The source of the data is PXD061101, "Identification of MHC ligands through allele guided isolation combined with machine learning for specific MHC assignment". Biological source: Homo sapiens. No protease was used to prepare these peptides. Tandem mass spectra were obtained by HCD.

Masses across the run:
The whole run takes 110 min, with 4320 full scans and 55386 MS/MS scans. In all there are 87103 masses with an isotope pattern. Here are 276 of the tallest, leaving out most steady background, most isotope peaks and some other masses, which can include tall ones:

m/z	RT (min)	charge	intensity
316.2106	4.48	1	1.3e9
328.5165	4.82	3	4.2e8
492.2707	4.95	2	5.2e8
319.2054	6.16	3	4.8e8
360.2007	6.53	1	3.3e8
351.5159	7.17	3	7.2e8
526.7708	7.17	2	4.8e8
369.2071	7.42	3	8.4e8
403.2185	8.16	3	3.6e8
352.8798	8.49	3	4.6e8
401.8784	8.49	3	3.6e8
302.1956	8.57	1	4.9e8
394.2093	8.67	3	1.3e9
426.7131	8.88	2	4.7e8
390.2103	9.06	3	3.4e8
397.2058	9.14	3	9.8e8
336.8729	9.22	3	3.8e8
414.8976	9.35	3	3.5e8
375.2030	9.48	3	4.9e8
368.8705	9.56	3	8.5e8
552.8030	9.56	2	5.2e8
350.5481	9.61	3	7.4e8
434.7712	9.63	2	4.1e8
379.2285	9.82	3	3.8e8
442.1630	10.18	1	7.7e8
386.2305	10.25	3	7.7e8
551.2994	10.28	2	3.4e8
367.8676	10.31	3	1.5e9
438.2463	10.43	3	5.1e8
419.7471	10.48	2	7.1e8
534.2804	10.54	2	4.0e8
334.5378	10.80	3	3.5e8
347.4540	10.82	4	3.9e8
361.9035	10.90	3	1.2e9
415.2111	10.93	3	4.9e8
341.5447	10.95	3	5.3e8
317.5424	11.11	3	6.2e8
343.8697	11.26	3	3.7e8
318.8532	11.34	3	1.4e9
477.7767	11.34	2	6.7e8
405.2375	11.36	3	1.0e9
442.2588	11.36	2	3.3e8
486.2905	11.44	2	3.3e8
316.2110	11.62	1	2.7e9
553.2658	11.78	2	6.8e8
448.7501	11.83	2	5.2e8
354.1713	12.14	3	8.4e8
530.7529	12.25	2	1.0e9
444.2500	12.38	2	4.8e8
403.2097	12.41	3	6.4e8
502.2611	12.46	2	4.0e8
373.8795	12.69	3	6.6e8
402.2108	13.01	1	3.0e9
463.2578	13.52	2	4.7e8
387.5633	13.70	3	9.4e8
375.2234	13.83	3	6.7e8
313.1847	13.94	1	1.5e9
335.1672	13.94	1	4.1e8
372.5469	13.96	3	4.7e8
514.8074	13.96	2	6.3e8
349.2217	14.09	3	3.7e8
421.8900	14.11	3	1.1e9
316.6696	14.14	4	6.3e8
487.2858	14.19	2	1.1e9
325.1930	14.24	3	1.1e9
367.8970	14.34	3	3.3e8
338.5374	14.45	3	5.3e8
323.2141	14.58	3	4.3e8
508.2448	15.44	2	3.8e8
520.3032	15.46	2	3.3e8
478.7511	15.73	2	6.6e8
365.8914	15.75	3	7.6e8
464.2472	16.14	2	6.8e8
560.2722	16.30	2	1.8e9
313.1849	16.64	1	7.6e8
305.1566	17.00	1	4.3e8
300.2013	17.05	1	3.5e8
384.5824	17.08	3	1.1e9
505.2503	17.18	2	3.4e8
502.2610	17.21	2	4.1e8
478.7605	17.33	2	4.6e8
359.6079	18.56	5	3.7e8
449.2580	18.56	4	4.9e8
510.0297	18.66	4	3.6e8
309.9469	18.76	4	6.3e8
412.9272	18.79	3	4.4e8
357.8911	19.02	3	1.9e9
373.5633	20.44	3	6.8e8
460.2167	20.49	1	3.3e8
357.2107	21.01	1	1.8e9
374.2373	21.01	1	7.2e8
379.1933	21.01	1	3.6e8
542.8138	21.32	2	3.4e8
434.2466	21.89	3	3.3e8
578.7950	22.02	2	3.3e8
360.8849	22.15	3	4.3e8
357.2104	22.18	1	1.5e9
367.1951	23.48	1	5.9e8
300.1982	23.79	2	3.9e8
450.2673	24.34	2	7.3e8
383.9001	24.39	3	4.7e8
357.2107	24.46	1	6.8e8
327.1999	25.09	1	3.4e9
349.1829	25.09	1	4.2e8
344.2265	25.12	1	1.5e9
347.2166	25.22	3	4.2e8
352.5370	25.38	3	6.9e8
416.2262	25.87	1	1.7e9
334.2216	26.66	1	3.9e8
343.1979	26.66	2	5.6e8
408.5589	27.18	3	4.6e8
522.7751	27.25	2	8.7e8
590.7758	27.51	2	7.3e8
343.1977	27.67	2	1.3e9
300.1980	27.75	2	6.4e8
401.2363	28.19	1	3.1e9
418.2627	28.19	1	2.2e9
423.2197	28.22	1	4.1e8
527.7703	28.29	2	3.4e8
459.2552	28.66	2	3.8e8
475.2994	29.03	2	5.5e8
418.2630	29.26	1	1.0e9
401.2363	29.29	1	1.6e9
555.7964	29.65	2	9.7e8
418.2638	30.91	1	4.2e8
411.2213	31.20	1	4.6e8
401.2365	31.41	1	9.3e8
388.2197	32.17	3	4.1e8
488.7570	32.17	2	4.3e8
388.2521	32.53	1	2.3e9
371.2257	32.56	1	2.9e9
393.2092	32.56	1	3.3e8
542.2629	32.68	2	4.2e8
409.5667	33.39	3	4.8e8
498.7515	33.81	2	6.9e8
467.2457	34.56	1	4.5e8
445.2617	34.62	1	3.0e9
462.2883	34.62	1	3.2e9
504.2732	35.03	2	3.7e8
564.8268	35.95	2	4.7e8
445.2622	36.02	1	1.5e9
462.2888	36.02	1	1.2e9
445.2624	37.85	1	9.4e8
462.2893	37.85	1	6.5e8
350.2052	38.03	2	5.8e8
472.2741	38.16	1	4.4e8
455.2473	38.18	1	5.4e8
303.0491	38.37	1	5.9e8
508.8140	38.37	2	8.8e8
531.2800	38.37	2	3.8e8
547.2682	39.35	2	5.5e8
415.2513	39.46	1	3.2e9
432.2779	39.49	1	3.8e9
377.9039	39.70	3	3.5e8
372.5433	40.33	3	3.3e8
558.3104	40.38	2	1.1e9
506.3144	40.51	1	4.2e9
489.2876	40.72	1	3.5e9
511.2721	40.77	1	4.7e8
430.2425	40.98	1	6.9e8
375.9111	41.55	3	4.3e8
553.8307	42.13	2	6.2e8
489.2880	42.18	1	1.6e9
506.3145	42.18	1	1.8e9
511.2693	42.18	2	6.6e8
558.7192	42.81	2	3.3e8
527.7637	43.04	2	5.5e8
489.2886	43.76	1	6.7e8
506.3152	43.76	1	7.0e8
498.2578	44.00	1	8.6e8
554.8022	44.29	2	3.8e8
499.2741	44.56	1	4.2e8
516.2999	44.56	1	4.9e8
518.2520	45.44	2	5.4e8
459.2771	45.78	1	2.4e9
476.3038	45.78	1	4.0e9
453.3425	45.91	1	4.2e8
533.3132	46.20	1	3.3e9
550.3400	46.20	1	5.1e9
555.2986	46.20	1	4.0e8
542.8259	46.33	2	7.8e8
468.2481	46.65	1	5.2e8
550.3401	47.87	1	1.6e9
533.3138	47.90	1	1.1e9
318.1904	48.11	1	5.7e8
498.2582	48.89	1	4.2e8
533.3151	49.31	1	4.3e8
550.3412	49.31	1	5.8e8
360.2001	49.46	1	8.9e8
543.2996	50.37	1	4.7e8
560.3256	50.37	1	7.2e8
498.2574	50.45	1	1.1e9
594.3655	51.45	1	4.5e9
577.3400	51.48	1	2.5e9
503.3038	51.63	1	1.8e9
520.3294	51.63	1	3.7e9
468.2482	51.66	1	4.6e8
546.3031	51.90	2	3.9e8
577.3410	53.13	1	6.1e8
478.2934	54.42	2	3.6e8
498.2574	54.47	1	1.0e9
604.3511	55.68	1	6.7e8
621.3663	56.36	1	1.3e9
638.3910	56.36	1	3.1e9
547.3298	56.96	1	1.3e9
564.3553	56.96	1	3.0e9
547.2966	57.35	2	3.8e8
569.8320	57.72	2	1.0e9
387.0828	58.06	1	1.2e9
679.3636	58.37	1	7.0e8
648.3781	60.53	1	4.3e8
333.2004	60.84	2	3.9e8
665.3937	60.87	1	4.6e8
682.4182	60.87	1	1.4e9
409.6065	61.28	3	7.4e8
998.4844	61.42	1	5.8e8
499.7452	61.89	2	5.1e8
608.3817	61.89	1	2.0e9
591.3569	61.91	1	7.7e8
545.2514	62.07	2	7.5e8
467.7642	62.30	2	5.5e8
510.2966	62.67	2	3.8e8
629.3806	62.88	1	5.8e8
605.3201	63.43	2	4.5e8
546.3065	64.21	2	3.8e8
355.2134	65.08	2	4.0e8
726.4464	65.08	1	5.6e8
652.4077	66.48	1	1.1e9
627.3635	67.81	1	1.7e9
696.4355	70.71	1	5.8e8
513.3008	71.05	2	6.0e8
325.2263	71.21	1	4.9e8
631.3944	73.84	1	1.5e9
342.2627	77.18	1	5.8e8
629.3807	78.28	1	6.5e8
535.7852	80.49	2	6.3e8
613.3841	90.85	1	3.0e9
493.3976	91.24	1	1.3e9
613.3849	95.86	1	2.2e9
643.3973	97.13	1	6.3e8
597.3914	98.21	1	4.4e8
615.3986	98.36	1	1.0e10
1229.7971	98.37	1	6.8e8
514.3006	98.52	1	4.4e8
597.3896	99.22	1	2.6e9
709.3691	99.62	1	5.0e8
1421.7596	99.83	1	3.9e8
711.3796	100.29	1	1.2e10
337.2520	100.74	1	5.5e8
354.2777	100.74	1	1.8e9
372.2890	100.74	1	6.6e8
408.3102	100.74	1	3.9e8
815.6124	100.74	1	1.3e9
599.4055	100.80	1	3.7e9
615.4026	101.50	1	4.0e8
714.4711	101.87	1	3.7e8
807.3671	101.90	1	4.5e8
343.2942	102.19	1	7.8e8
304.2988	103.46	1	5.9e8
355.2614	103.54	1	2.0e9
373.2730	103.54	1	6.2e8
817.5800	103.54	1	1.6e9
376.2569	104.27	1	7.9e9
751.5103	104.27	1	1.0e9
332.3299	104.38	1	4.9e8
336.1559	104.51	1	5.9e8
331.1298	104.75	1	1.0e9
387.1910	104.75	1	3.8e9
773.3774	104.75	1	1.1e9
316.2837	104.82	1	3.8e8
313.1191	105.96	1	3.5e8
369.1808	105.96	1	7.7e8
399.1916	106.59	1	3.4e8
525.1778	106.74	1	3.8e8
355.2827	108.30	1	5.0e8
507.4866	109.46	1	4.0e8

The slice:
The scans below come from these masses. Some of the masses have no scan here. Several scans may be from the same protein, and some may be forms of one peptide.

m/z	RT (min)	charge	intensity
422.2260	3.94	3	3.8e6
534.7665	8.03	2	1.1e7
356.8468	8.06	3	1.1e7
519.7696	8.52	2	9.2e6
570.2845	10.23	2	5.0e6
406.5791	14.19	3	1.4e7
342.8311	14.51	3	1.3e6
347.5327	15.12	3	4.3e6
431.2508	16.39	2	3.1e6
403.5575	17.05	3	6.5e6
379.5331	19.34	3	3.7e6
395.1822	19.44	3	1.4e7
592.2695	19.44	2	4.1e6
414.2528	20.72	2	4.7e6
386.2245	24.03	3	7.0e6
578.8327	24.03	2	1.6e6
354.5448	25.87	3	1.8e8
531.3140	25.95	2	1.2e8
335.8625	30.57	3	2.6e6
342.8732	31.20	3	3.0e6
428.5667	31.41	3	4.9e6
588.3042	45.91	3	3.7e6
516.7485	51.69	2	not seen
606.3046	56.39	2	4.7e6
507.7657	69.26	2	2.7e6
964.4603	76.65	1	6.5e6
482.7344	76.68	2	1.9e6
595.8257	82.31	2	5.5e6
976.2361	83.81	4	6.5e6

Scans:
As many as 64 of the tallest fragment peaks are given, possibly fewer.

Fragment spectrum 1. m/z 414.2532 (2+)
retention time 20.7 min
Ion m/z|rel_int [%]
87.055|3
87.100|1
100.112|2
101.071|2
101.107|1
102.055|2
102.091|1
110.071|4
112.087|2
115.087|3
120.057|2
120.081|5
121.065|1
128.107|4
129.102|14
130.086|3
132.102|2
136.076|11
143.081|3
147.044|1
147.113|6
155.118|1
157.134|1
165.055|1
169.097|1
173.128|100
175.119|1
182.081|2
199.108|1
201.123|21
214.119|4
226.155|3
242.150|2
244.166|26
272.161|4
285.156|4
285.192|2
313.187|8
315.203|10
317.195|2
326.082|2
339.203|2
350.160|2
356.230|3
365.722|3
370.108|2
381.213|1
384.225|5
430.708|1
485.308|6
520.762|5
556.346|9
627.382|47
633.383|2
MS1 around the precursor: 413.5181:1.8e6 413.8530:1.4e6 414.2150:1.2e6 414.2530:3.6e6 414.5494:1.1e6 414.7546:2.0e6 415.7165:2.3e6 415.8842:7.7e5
Ions assigned: 101.107: imm K, 115.087: AA-CO internal, 129.102: y1-H2O, 130.086: y1-NH3, 143.081: AA internal, 147.113: y1, 169.097: AP internal, 173.128: a2, 201.123: b2, 214.119: AAA internal, 226.155: y2-H2O, 242.150: AAV internal, 244.166: y2, 272.161: b3, 313.187: AAAV internal, 315.203: y3, 339.203: AVAP internal, 485.308: y5, 556.346: y6, 627.382: y7
Plausible peptides:
1. SIAAAVAPK: 99%
Source protein: Protein MCM10 homolog (MCM10, Q7L590)

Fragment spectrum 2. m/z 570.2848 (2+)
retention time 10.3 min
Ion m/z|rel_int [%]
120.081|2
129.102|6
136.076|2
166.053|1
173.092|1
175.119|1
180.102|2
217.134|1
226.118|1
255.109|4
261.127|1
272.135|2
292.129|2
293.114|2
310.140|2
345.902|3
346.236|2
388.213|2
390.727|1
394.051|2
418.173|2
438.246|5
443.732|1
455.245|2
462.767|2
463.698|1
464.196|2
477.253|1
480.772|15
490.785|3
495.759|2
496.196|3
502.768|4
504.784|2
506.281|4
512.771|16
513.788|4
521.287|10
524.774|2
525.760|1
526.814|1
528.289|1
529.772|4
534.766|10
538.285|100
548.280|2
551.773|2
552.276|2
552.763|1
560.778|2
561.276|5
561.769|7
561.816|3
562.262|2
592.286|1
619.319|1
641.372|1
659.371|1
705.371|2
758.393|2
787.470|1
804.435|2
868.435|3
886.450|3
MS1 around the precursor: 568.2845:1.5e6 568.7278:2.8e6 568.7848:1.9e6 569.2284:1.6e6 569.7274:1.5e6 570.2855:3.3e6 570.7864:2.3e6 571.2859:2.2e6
Ions assigned: 136.076: imm Y, 173.092: y2-CH4SO, 255.109: b2-NH3, 261.127: y4^2, 272.135: b2, 388.213: b6^2, 418.173: b3-NH3, 443.732: b7-NH3^2, 480.772: y8-CH4SO^2, 512.771: y8^2, 525.760: b8^2, 528.289: y5-CH4SO, 538.285: prec-CH4SO^2, 548.280: b4, 561.276: prec-H2O^2, 561.769: prec-NH3^2, 592.286: y5, 619.319: b5, 641.372: y6-CH4SO, 705.371: y6, 758.393: b6-NH3, 804.435: y7-CH4SO, 868.435: y7, 886.450: b7-NH3
Plausible peptides:
1. DRYLARQM[Oxidation]A: 99%
Source protein: Nuclear speckle splicing regulatory protein 1 (NSRP1, Q9H0G5)

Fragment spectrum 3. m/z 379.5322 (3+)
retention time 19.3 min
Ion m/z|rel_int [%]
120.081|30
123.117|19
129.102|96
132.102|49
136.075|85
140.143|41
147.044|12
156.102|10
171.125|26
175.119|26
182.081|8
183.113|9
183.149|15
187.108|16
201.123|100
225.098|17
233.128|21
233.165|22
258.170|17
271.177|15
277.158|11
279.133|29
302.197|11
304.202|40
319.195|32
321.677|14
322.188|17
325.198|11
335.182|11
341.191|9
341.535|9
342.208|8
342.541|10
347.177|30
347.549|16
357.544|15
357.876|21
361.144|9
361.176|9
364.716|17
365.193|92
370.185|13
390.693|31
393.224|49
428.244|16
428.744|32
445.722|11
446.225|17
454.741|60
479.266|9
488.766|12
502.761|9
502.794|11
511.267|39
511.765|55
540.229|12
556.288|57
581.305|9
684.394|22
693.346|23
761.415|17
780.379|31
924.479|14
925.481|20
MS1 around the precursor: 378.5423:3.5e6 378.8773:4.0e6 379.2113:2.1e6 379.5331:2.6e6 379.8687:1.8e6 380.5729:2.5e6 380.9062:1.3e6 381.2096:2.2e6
Ions assigned: 120.081: imm F, 136.075: imm Y, 175.119: y1, 201.123: a2, 322.188: y2, 341.191: y8^3, 347.177: y5^2, 390.693: y6^2, 393.224: y3, 446.225: y7-NH3^2, 454.741: y7^2, 556.288: y4, 581.305: b5, 693.346: y5, 780.379: y6
Plausible peptides:
1. DIKSHYAFR: 99%
Source protein: Calcium and integrin-binding protein 1 (CIB1, Q99828)

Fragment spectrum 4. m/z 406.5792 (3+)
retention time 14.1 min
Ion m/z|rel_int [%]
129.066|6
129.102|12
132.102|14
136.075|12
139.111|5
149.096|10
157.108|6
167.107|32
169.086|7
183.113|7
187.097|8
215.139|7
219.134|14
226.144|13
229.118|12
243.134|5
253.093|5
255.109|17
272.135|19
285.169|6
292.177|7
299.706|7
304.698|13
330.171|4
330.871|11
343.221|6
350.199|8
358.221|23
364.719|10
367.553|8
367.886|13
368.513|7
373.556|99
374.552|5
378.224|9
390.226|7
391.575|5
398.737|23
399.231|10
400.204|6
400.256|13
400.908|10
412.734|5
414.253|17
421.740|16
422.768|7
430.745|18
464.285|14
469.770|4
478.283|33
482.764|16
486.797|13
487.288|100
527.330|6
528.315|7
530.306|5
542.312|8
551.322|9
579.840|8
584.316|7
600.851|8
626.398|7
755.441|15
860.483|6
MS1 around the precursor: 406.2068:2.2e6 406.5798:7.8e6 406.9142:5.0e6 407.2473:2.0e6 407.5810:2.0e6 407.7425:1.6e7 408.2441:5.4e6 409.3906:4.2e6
Ions assigned: none
Plausible peptides: no confident match

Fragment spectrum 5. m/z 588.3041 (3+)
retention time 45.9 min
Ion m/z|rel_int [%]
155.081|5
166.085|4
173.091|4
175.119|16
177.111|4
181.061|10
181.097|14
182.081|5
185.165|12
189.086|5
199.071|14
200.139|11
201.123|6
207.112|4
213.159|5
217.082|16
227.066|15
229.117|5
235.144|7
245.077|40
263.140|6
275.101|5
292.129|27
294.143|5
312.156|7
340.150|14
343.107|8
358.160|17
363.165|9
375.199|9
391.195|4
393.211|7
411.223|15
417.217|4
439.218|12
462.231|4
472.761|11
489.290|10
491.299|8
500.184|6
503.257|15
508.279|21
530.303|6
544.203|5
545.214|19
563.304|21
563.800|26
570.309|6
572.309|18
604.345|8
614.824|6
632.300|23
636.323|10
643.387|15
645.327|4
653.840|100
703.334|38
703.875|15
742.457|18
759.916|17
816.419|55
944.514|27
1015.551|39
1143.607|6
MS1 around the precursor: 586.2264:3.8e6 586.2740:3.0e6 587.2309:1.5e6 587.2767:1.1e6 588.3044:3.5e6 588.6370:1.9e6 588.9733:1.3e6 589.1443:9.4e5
Ions assigned: 175.119: y1, 185.165: LV-CO internal, 200.139: AK internal, 201.123: DL-CO internal, 213.159: LV internal, 217.082: a2, 227.066: b2-H2O, 229.117: DL internal, 235.144: VY-CO internal, 245.077: b2, 263.140: VY internal, 292.129: YQ internal, 340.150: b3-H2O, 358.160: b3, 363.165: YQA internal, 375.199: y3, 391.195: VYQ internal, 439.218: b4-H2O, 462.231: VYQA internal, 472.761: y8^2, 503.257: y4, 508.279: y9^2, 563.304: y10-H2O^2, 563.800: y10-NH3^2, 572.309: y10^2, 632.300: y5, 645.327: y11-NH3^2, 653.840: y11^2, 703.334: y6, 759.916: y13^2, 816.419: y7, 944.514: y8, 1015.551: y9, 1143.607: y10
Plausible peptides:
1. EDLVYQAKLAEQAER: 99%
Source protein: 14-3-3 protein epsilon (YWHAE, P62258)

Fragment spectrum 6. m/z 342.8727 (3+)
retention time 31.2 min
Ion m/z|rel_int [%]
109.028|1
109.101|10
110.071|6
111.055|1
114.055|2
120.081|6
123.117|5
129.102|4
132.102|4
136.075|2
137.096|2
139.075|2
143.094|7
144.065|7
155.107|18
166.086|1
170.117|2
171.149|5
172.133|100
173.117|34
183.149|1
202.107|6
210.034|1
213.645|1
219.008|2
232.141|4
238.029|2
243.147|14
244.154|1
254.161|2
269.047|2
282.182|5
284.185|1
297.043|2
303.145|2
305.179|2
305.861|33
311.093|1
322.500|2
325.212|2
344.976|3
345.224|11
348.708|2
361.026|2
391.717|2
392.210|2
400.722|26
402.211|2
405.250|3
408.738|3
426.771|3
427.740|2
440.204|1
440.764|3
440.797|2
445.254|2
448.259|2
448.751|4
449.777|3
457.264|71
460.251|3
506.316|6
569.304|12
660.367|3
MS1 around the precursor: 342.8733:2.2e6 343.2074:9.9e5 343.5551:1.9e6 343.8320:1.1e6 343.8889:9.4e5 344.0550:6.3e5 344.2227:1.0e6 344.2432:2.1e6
Ions assigned: 132.102: y1, 173.117: y3^2, 183.149: a2, 284.185: b5^2, 305.179: y8^3, 345.224: y3, 408.738: y7^2, 448.259: b8^2, 448.751: y8-NH3^2, 457.264: y8^2, 460.251: y4, 569.304: PRSLD internal, 660.367: y6
Plausible peptides:
1. IPRSLDGRL: 90%
2. LPRTRSPSL: 10%
The evidence is split between these peptides.
Source protein: Mothers against decapentaplegic homolog 5 (SMAD5, Q99717) (or a close relative)

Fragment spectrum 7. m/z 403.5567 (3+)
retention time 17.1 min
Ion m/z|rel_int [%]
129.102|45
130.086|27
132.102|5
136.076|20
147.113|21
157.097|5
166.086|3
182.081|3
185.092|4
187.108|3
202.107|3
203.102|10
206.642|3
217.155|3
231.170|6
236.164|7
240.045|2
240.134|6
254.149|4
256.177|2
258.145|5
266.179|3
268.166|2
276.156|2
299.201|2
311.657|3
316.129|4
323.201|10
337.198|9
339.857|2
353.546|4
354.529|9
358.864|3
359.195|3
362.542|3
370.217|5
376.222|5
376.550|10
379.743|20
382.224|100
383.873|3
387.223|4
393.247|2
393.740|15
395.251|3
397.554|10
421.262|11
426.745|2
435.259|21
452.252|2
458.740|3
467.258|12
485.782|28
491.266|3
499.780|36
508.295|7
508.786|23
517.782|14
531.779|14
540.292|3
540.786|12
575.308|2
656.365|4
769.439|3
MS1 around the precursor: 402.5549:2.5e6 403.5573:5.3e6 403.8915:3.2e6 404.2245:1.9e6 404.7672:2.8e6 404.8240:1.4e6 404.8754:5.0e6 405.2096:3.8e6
Ions assigned: 129.102: y1-H2O, 130.086: y1-NH3, 147.113: y1, 206.642: b3^2, 256.177: b2, 258.145: y2-H2O, 276.156: y2, 337.198: b5^2, 359.195: y3-CH4SO, 382.224: prec-CH4SO^3, 393.740: b6^2, 395.251: b3-NH3, 397.554: prec-H2O^3, 458.740: b7-NH3^2, 467.258: b7^2, 517.782: y8-H2O^2, 531.779: b8^2, 656.365: b5-NH3, 769.439: b6-NH3
Plausible peptides:
1. RVRFNLM[Oxidation]EK: 99%
Source protein: Splicing factor 3B subunit 5 (SF3B5, Q9BWJ5)

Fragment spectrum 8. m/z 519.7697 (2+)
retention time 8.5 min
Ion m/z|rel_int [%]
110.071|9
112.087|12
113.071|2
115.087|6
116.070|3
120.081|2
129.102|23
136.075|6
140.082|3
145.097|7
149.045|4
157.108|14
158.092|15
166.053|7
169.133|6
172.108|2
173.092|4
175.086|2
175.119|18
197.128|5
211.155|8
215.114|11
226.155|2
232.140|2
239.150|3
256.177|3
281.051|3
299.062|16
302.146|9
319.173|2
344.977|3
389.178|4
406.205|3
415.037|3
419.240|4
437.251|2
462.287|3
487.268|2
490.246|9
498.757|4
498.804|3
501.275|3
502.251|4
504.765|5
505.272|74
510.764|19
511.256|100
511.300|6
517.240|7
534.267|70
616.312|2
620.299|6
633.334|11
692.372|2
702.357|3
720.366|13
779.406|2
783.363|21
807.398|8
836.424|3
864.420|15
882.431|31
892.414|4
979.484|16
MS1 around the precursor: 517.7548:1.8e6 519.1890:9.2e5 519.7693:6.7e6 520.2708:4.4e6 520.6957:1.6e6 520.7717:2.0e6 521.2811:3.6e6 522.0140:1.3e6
Ions assigned: 112.087: imm R-NH3, 136.075: imm Y, 157.108: y1-H2O, 158.092: y1-NH3, 175.119: y1, 215.114: y2-NH3, 232.140: y2, 239.150: b2-NH3, 256.177: b2, 302.146: y3-NH3, 319.173: y3, 389.178: y4-NH3, 406.205: y4, 419.240: b3, 505.272: y5, 510.764: prec-H2O^2, 511.256: prec-NH3^2, 517.240: b4-NH3, 534.267: b4, 616.312: b5-NH3, 620.299: y6, 633.334: b5, 692.372: a6, 702.357: b6-H2O, 720.366: b6, 779.406: a7, 783.363: y7, 807.398: b7, 836.424: a8, 864.420: b8, 882.431: y8
Plausible peptides:
1. RVYDVSSGR: 99%
Source protein: Neuferricin (CYB5D2, Q8WUJ1)

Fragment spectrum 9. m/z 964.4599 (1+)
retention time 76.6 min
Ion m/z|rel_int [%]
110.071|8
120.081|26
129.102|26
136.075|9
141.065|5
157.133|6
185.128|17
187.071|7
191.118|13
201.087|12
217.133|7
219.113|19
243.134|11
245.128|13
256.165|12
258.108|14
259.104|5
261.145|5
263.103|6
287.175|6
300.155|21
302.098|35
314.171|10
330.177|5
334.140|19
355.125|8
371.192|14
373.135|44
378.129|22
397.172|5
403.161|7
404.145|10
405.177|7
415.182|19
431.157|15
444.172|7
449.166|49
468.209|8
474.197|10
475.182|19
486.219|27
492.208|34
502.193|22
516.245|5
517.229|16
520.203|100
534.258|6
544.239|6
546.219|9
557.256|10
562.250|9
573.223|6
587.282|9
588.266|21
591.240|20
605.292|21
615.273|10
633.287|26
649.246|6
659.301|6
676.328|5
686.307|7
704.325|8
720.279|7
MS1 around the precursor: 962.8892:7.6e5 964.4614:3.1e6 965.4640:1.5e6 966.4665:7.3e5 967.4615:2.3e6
Ions assigned: 120.081: imm F, 191.118: a2, 219.113: b2, 243.134: y2-H2O, 256.165: AIA internal, 261.145: y2, 300.155: DAI internal, 302.098: DDA internal, 314.171: y3-H2O, 334.140: b3, 371.192: DAIA internal, 378.129: FDD internal, 415.182: DDAI internal, 431.157: b4-H2O, 449.166: b4, 492.208: a5, 502.193: b5-H2O, 520.203: b5, 605.292: a6, 615.273: b6-H2O, 633.287: b6, 676.328: a7, 704.325: b7
Plausible peptides:
1. AFDDAIAEL: 95%
Source protein: 14-3-3 protein epsilon (YWHAE, P62258) (or a close relative)

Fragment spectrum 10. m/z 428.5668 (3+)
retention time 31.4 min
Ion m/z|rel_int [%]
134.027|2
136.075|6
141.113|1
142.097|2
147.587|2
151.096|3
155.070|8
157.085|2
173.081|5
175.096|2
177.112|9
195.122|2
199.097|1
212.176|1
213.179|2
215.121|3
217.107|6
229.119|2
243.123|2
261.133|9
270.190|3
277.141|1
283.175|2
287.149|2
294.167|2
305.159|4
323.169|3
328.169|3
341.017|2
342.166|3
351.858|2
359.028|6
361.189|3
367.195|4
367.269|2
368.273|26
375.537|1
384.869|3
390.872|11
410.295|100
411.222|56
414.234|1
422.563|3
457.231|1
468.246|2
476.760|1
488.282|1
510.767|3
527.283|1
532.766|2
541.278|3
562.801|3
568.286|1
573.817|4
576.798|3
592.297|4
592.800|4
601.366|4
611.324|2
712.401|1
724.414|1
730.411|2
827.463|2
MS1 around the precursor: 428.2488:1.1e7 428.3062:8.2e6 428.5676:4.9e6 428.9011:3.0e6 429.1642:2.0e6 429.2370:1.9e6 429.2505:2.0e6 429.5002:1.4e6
Ions assigned: 136.075: imm Y, 147.587: b2^2, 229.119: b3^2, 277.141: b2-NH3, 294.167: b2, 342.166: b5^2, 414.234: y7^2, 422.563: prec-H2O^3, 457.231: b3, 468.246: b7-NH3^2, 476.760: b7^2, 488.282: y4, 532.766: b8-NH3^2, 541.278: b8^2, 568.286: b9-NH3^2, 573.817: y9^2, 576.798: b9^2, 601.366: y5, 712.401: y6-H2O, 730.411: y6, 827.463: y7
Plausible peptides:
1. HRYPELREAL: 90%
Source protein: Carboxypeptidase E (CPE, P16870)

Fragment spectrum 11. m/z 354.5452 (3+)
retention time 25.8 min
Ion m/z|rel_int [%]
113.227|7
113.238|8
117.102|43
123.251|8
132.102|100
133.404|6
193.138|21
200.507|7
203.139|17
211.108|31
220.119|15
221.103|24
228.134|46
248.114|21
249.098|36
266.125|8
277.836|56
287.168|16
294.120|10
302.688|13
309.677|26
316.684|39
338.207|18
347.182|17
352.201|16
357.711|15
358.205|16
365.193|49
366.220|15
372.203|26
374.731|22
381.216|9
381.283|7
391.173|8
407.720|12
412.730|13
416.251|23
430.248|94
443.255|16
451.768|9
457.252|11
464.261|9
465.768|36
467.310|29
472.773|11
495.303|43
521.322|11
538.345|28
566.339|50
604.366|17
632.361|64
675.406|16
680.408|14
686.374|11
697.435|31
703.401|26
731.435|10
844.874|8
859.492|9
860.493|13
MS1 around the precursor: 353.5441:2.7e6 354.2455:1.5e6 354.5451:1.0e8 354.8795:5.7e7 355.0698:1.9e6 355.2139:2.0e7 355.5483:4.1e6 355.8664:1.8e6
Ions assigned: 132.102: y1, 203.139: y2, 211.108: b2-NH3, 228.134: b2, 309.677: b5^2, 347.182: b3-H2O, 357.711: b6-NH3^2, 365.193: b3, 366.220: b6^2, 430.248: b7^2, 457.252: b8-NH3^2, 465.768: b8^2, 495.303: PRLQ internal, 566.339: PRLQA internal, 680.408: y6-NH3, 697.435: y6, 731.435: b6, 859.492: b7
Plausible peptides:
1. VQHPRLQAL: 99%
Source protein: Transcription factor Jun (JUN, P05412)

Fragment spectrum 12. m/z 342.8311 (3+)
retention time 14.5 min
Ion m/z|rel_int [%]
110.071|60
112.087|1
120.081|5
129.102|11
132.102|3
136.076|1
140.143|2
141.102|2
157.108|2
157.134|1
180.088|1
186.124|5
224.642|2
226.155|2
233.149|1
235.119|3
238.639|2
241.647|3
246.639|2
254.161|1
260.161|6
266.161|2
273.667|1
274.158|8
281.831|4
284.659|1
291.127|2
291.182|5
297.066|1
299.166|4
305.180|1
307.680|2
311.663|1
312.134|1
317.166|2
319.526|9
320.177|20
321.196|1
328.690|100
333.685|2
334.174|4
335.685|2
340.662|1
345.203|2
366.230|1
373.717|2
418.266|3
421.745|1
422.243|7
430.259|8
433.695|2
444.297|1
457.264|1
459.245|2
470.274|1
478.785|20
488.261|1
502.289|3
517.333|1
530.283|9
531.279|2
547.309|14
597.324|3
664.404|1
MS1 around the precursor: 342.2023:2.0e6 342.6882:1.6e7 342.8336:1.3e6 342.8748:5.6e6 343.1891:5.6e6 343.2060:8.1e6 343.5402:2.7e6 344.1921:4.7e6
Ions assigned: 112.087: imm R-NH3, 136.076: imm Y, 238.639: b3^2, 274.158: b4^2, 459.245: b3-NH3, 530.283: b4-NH3, 547.309: b4
Plausible peptides:
1. RYRACTDAA: 95%
Source protein: Kinesin-like protein KIF7 (KIF7, Q2M1P5)

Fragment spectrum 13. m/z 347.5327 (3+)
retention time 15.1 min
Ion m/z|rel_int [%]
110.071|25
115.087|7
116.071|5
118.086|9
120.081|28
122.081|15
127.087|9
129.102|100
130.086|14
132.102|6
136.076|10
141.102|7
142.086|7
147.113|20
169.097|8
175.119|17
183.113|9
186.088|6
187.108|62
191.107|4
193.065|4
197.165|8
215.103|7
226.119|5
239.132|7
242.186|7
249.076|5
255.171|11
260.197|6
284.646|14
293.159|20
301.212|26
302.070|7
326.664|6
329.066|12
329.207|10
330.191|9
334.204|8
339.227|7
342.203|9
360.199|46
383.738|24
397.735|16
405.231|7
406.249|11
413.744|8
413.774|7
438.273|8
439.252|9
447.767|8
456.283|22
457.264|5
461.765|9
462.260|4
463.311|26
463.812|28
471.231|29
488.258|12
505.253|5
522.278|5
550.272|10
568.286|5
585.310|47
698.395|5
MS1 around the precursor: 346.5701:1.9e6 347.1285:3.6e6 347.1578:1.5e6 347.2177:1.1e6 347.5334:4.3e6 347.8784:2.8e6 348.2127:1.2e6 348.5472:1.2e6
Ions assigned: 175.119: y1, 187.108: a2, 215.103: b2, 284.646: y5-NH3^2, 293.159: y5^2, 360.199: y3, 405.231: y7-NH3^2, 413.744: y7^2, 438.273: b4-H2O, 439.252: b4-NH3, 456.283: b4, 471.231: y4-NH3, 488.258: y4, 568.286: y5-NH3, 585.310: y5, 698.395: y6
Plausible peptides:
1. DVKLPQGQR: 99%
Source protein: Mitochondrial dicarboxylate carrier (SLC25A10, Q9UBX3)

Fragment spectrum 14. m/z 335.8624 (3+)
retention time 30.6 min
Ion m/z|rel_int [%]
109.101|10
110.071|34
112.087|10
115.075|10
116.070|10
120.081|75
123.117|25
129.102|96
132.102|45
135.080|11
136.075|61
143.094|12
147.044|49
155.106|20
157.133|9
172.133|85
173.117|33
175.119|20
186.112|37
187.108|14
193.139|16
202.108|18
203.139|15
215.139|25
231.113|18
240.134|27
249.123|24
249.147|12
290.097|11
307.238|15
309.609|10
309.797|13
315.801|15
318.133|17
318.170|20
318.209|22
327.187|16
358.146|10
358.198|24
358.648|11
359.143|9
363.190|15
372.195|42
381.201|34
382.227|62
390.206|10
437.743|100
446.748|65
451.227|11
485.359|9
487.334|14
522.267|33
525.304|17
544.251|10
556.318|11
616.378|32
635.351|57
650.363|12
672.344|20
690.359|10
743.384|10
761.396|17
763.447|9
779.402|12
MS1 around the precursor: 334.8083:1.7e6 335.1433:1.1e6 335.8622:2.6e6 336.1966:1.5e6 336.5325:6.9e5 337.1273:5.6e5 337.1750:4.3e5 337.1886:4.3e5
Ions assigned: 112.087: imm R-NH3, 120.081: imm F, 132.102: y1, 203.139: y2, 215.139: a2, 372.195: b3-H2O, 382.227: y6^2, 390.206: b3, 437.743: b7^2, 446.748: y7^2, 487.334: y4, 616.378: y5, 763.447: y6
Plausible peptides:
1. IEFERKAL: 99%
Source protein: Putative RNA polymerase II subunit B1 CTD phosphatase RPAP2 (RPAP2, Q8IXW5)

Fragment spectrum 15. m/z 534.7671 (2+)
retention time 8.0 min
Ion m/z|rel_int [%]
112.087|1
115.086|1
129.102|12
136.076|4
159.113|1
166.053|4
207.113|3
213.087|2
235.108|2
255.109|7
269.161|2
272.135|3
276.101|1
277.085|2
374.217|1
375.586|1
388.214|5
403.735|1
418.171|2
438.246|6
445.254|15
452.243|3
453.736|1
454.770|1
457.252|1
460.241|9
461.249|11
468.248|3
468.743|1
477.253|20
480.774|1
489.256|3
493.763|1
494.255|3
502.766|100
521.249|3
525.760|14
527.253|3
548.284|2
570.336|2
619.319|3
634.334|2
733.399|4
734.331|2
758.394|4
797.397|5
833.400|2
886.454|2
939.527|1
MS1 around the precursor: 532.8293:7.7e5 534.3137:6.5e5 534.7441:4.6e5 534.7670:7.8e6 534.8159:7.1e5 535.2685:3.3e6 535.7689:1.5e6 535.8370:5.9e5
Compared with scan 2, this peptide measures about 71.04 Da lighter. Recurring here: that scan's b2, b4, b5 and b6^2. Shifted by that mass, divided by the ion's charge: scan 2's y5 to 521.249 (y4 here), y6 to 634.334 (y5 here), y7 to 797.397 (y6 here), y8^2 to 477.253 (y7^2 here).
Ions assigned: 112.087: imm R-NH3, 136.076: imm Y, 166.053: y1, 255.109: b2-NH3, 272.135: b2, 276.101: y2-H2O, 277.085: y2-NH3, 388.214: b6^2, 418.171: b3-NH3, 445.254: y7-CH4SO^2, 452.243: b7^2, 457.252: y4-CH4SO, 468.743: y7-NH3^2, 477.253: y7^2, 502.766: prec-CH4SO^2, 521.249: y4, 525.760: prec-H2O^2, 548.284: b4, 570.336: y5-CH4SO, 619.319: b5, 634.334: y5, 733.399: y6-CH4SO, 758.394: b6-NH3, 797.397: y6, 886.454: b7-NH3
Plausible peptides:
1. DRYLARQM[Oxidation]: 99%
Source protein: Nuclear speckle splicing regulatory protein 1 (NSRP1, Q9H0G5)

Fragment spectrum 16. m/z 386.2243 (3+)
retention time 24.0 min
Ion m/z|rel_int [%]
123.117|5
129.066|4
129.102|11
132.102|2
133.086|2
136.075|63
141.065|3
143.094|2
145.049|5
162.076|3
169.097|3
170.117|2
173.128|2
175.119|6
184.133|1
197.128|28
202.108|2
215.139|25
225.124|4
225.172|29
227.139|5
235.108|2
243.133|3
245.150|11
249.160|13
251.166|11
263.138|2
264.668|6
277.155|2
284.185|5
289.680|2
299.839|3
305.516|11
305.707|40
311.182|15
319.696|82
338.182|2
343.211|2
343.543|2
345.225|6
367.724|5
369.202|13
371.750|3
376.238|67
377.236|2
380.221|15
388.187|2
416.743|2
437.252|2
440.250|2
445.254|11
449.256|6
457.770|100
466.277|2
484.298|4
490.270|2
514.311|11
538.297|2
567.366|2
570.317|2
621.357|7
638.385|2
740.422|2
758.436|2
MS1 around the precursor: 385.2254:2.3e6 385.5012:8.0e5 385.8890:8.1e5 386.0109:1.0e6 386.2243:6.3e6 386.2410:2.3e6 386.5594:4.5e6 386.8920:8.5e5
Ions assigned: 136.075: imm Y, 175.119: y1, 215.139: a2, 225.124: b2-H2O, 243.133: b2, 249.160: LY-CO internal, 251.166: y4^2, 277.155: LY internal, 305.516: y7^3, 311.182: y5-NH3^2, 319.696: y5^2, 343.211: y8^3, 345.225: y3, 367.724: y6-NH3^2, 376.238: y6^2, 380.221: prec-H2O^3, 388.187: b3-H2O, 449.256: y7-NH3^2, 457.770: y7^2, 484.298: y4-NH3, 514.311: y8^2, 570.317: YIHR internal, 621.357: y5-NH3, 638.385: y5
Plausible peptides:
1. ELYIHRIGR: 99%
Source protein: Eukaryotic initiation factor 4A-III (EIF4A3, P38919)

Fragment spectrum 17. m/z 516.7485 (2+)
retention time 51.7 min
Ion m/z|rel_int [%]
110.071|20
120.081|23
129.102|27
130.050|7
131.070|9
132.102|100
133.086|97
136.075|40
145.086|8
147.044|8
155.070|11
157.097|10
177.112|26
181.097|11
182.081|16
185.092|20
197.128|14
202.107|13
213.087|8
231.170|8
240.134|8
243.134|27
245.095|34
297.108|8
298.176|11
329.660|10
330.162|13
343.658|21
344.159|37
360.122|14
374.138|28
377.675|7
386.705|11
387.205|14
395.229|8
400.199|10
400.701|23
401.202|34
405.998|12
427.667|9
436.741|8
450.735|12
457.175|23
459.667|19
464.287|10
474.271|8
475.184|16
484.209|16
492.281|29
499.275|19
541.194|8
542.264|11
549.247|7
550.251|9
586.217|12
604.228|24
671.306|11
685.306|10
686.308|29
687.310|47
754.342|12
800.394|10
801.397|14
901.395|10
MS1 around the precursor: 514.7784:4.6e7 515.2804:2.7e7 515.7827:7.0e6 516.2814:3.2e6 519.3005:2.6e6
Ions assigned: 132.102: y1, 157.097: a2, 185.092: b2, 243.134: y2-H2O, 298.176: b3, 395.229: b4, 542.264: b5, 671.306: b6, 754.342: b7-H2O, 901.395: b8
Plausible peptides:
1. SPIPM[Oxidation]ETEL: 99%
Source protein: Protein lin-54 homolog (LIN54, Q6MZP7)

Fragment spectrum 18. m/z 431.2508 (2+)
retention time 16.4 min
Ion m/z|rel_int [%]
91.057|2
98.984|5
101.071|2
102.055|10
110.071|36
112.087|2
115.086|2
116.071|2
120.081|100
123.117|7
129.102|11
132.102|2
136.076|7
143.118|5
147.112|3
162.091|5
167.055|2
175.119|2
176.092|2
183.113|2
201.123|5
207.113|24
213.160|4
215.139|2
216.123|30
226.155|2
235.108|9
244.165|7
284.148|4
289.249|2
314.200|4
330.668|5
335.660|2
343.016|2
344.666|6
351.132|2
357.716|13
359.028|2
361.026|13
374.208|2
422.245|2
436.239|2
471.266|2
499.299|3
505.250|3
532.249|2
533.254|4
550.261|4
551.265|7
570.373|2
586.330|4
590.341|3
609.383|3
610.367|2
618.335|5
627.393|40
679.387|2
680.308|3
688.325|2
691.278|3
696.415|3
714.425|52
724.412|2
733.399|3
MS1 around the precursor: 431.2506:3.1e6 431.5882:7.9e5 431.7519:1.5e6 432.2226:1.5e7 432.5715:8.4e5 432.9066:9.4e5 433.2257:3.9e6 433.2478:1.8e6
Ions assigned: 112.087: imm R-NH3, 120.081: imm F, 129.102: y1-H2O, 147.112: y1, 207.113: a2, 226.155: y2-H2O, 235.108: b2, 244.165: y2, 314.200: y6^2, 357.716: y7^2, 422.245: prec-H2O^2, 505.250: b5, 570.373: y5, 590.341: a6, 610.367: y6-NH3, 618.335: b6, 627.393: y6, 696.415: y7-H2O, 714.425: y7
Plausible peptides:
1. FSGGRIPK: 99%
Source protein: Protein MCM10 homolog (MCM10, Q7L590)

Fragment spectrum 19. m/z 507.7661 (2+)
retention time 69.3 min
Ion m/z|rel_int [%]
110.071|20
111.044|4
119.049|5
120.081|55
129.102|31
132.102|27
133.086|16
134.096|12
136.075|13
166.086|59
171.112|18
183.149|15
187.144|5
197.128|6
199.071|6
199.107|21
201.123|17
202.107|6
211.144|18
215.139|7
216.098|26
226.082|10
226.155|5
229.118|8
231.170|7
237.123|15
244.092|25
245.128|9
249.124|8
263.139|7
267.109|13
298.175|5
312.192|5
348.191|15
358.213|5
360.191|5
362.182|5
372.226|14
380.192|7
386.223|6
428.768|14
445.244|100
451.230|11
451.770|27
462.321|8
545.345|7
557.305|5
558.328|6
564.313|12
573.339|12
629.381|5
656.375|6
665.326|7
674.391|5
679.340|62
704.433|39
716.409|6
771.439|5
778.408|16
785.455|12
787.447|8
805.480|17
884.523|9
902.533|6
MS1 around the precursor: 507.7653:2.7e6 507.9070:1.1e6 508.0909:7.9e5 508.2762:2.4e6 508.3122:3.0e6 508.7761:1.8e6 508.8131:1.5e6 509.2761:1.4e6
Ions assigned: 110.071: imm H, 120.081: imm F, 166.086: y1, 237.123: y2, 267.109: b2, 362.182: b3-H2O, 380.192: b3, 451.230: b4, 564.313: b5, 679.340: b6, 778.408: b7
Plausible peptides:
1. HEIAIDVAF: 99%
Source protein: RPA-related protein RADX (RADX, Q6NSI4)

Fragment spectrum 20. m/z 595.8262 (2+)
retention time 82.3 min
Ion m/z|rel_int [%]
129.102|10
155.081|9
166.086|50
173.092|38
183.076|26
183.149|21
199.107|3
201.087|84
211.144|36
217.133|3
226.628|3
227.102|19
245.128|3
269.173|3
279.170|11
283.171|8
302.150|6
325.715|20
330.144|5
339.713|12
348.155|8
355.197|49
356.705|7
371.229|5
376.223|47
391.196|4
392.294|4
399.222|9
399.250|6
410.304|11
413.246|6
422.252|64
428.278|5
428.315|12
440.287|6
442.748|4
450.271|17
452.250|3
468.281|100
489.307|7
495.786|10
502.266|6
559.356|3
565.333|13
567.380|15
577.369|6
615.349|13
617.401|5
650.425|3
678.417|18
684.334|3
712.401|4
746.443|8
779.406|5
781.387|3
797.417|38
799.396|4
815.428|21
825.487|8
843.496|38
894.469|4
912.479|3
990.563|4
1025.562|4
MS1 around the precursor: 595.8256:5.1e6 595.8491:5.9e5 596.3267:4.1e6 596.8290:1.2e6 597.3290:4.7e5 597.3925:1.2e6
Ions assigned: 166.086: y1, 173.092: a2, 183.076: b2-H2O, 183.149: IP-CO internal, 199.107: PE-CO internal, 201.087: b2, 211.144: IP internal, 217.133: FP-CO internal, 227.102: PE internal, 245.128: FP internal, 279.170: y2, 330.144: b3-H2O, 348.155: b3, 355.197: PEK internal, 371.229: EKI internal, 376.223: y3, 413.246: y7-H2O^2, 422.252: y7^2, 468.281: PEKI internal, 489.307: y4, 495.786: y8^2, 502.266: FPEK internal, 565.333: PEKIP internal, 617.401: y5, 678.417: PEKIPL internal, 684.334: b6-H2O, 746.443: y6, 797.417: b7-H2O, 815.428: b7, 825.487: y7-H2O, 843.496: y7, 894.469: b8-H2O, 912.479: b8, 990.563: y8, 1025.562: b9
Plausible peptides:
1. EAFPEKIPLF: 99%
Source protein: AF4/FMR2 family member 1 (AFF1, P51825)

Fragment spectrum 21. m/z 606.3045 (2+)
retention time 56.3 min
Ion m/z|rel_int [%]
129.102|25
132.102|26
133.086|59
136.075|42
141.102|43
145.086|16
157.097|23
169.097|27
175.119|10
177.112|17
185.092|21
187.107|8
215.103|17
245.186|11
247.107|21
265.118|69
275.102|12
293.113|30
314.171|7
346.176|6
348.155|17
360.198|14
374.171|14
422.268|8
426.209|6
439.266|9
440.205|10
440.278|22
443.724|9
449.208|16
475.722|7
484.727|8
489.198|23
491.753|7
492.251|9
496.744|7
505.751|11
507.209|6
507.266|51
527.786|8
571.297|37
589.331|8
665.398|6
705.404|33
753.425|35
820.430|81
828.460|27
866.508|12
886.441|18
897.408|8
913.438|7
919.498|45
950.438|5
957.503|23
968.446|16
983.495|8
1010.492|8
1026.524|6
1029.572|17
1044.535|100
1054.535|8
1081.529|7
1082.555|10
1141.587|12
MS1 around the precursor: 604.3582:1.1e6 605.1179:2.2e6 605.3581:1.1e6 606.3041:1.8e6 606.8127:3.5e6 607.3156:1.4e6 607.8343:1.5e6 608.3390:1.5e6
Ions assigned: 136.075: imm Y, 175.119: y1, 265.118: a2, 275.102: b2-H2O, 293.113: b2, 314.171: VDV internal, 360.198: y3, 374.171: b3-H2O, 489.198: b4-H2O, 507.209: b4, 507.266: y4, 705.404: y6, 820.430: y7, 919.498: y8, 1082.555: y9
Plausible peptides:
1. EYVDVVFANR: 99%
Source protein: Voltage-gated potassium channel subunit beta-1 (KCNAB1, Q14722) (or a close relative)

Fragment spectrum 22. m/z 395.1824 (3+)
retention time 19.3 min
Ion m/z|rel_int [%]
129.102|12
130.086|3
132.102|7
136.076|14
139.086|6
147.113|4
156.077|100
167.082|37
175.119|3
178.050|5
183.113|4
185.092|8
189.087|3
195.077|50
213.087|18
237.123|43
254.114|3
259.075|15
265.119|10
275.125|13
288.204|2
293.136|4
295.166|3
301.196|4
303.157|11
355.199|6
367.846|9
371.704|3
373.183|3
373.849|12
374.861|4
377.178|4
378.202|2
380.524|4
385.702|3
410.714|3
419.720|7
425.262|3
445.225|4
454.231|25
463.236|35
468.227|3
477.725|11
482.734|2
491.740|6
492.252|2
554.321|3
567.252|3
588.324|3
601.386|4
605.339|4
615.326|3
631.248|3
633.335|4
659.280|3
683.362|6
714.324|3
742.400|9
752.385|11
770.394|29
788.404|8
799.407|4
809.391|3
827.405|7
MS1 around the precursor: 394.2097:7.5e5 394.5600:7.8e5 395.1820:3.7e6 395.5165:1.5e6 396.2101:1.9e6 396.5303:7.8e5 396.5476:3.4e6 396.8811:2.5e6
Ions assigned: 156.077: y1, 195.077: b2-CH4SO, 259.075: b2, 275.125: y2-H2O, 293.136: y2, 355.199: y5^2, 373.183: SER internal, 373.849: prec-CH4SO^3, 410.714: y6-H2O^2, 419.720: y6^2, 454.231: y7-H2O^2, 463.236: y7^2, 554.321: RFLH internal, 567.252: b5-CH4SO, 631.248: b5, 714.324: b6-CH4SO, 827.405: b7-CH4SO
Plausible peptides:
1. [Gln->pyro-Glu]-QM[Oxidation]SERFLHH: 99%
Source protein: KxDL motif-containing protein 1 (KXD1, Q9BQD3)

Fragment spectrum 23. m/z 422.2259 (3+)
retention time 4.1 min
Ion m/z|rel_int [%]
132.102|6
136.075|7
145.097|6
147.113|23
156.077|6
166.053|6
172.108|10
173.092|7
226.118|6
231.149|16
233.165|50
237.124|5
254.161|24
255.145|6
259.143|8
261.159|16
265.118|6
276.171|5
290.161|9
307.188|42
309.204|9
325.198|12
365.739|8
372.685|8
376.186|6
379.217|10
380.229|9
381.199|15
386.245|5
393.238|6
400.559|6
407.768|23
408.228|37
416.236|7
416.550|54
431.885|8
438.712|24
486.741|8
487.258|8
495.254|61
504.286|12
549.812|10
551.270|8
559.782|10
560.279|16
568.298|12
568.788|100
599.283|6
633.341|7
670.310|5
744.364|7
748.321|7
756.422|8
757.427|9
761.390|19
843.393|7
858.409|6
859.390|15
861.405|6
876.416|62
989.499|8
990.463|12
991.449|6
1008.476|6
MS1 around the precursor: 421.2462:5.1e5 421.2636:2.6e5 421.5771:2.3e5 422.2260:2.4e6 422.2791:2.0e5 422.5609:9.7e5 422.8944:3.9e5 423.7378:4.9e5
Ions assigned: 147.113: y1, 259.143: b2-NH3, 261.159: y2, 276.171: b2, 372.685: b6-NH3^2, 376.186: FLD internal, 381.199: b6^2, 416.550: prec-NH3^3, 438.712: y7^2, 486.741: y8-NH3^2, 487.258: b4-NH3, 495.254: y8^2, 504.286: b4, 551.270: b9-NH3^2, 559.782: b9^2, 560.279: y9-NH3^2, 568.788: y9^2, 744.364: b6-NH3, 761.390: b6, 858.409: y7-H2O, 859.390: y7-NH3, 876.416: y7, 989.499: y8
Plausible peptides:
1. KFLDQERSNK: 99%
Source protein: Nuclear speckle splicing regulatory protein 1 (NSRP1, Q9H0G5)

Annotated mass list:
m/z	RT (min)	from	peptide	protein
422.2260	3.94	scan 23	KFLDQERSNK	NSRP1
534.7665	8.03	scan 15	DRYLARQM[Oxidation]	NSRP1
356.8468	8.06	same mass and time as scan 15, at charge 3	DRYLARQM[Oxidation]	NSRP1
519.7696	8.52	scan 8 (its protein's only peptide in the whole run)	RVYDVSSGR	CYB5D2 (rests on one peptide)
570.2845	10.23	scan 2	DRYLARQM[Oxidation]A	NSRP1
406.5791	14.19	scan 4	unknown	-
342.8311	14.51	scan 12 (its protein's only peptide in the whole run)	RYRACTDAA	KIF7 (rests on one peptide)
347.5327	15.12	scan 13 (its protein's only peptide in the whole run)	DVKLPQGQR	SLC25A10 (rests on one peptide)
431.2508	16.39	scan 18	FSGGRIPK	MCM10
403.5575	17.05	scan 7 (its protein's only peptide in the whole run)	RVRFNLM[Oxidation]EK	SF3B5 (rests on one peptide)
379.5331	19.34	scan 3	DIKSHYAFR	CIB1
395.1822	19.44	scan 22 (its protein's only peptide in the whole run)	[Gln->pyro-Glu]-QM[Oxidation]SERFLHH	KXD1 (rests on one peptide)
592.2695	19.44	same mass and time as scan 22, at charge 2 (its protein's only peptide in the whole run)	[Gln->pyro-Glu]-QM[Oxidation]SERFLHH	KXD1 (rests on one peptide)
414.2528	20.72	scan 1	SIAAAVAPK	MCM10
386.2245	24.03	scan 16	ELYIHRIGR	EIF4A3
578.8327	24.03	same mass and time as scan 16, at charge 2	ELYIHRIGR	EIF4A3
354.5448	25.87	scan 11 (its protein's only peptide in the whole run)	VQHPRLQAL	JUN (rests on one peptide)
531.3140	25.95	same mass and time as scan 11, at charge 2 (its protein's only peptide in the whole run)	VQHPRLQAL	JUN (rests on one peptide)
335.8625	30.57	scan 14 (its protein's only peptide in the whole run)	IEFERKAL	RPAP2 (rests on one peptide)
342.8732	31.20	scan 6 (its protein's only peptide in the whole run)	IPRSLDGRL	SMAD5 (or a close relative) (rests on one peptide)
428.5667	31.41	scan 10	HRYPELREAL	CPE
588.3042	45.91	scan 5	EDLVYQAKLAEQAER	YWHAE
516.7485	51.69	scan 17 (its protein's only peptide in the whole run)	SPIPM[Oxidation]ETEL	LIN54 (rests on one peptide)
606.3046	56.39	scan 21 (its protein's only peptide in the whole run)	EYVDVVFANR	KCNAB1 (or a close relative) (rests on one peptide)
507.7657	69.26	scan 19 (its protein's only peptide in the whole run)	HEIAIDVAF	RADX (rests on one peptide)
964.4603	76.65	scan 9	AFDDAIAEL	YWHAE (or a close relative)
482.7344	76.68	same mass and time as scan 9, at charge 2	AFDDAIAEL	YWHAE (or a close relative)
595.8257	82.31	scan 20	EAFPEKIPLF	AFF1
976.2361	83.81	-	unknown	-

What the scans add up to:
- Scans 1 and 18: 2 peptides of Protein MCM10 homolog (MCM10, Q7L590). These scans cover residues 434-441 and 472-480 of its 875 residues.
- Scans 2, 15 and 23: 3 peptides of Nuclear speckle splicing regulatory protein 1 (NSRP1, Q9H0G5). These scans cover residues 465-474 and 537-545 of its 558 residues.
- Scans 5 and 9: 2 peptides of 14-3-3 protein epsilon (YWHAE, P62258). These scans cover residues 5-19 and 198-206 of its 255 residues. 1 of the peptides could also come from a close relative.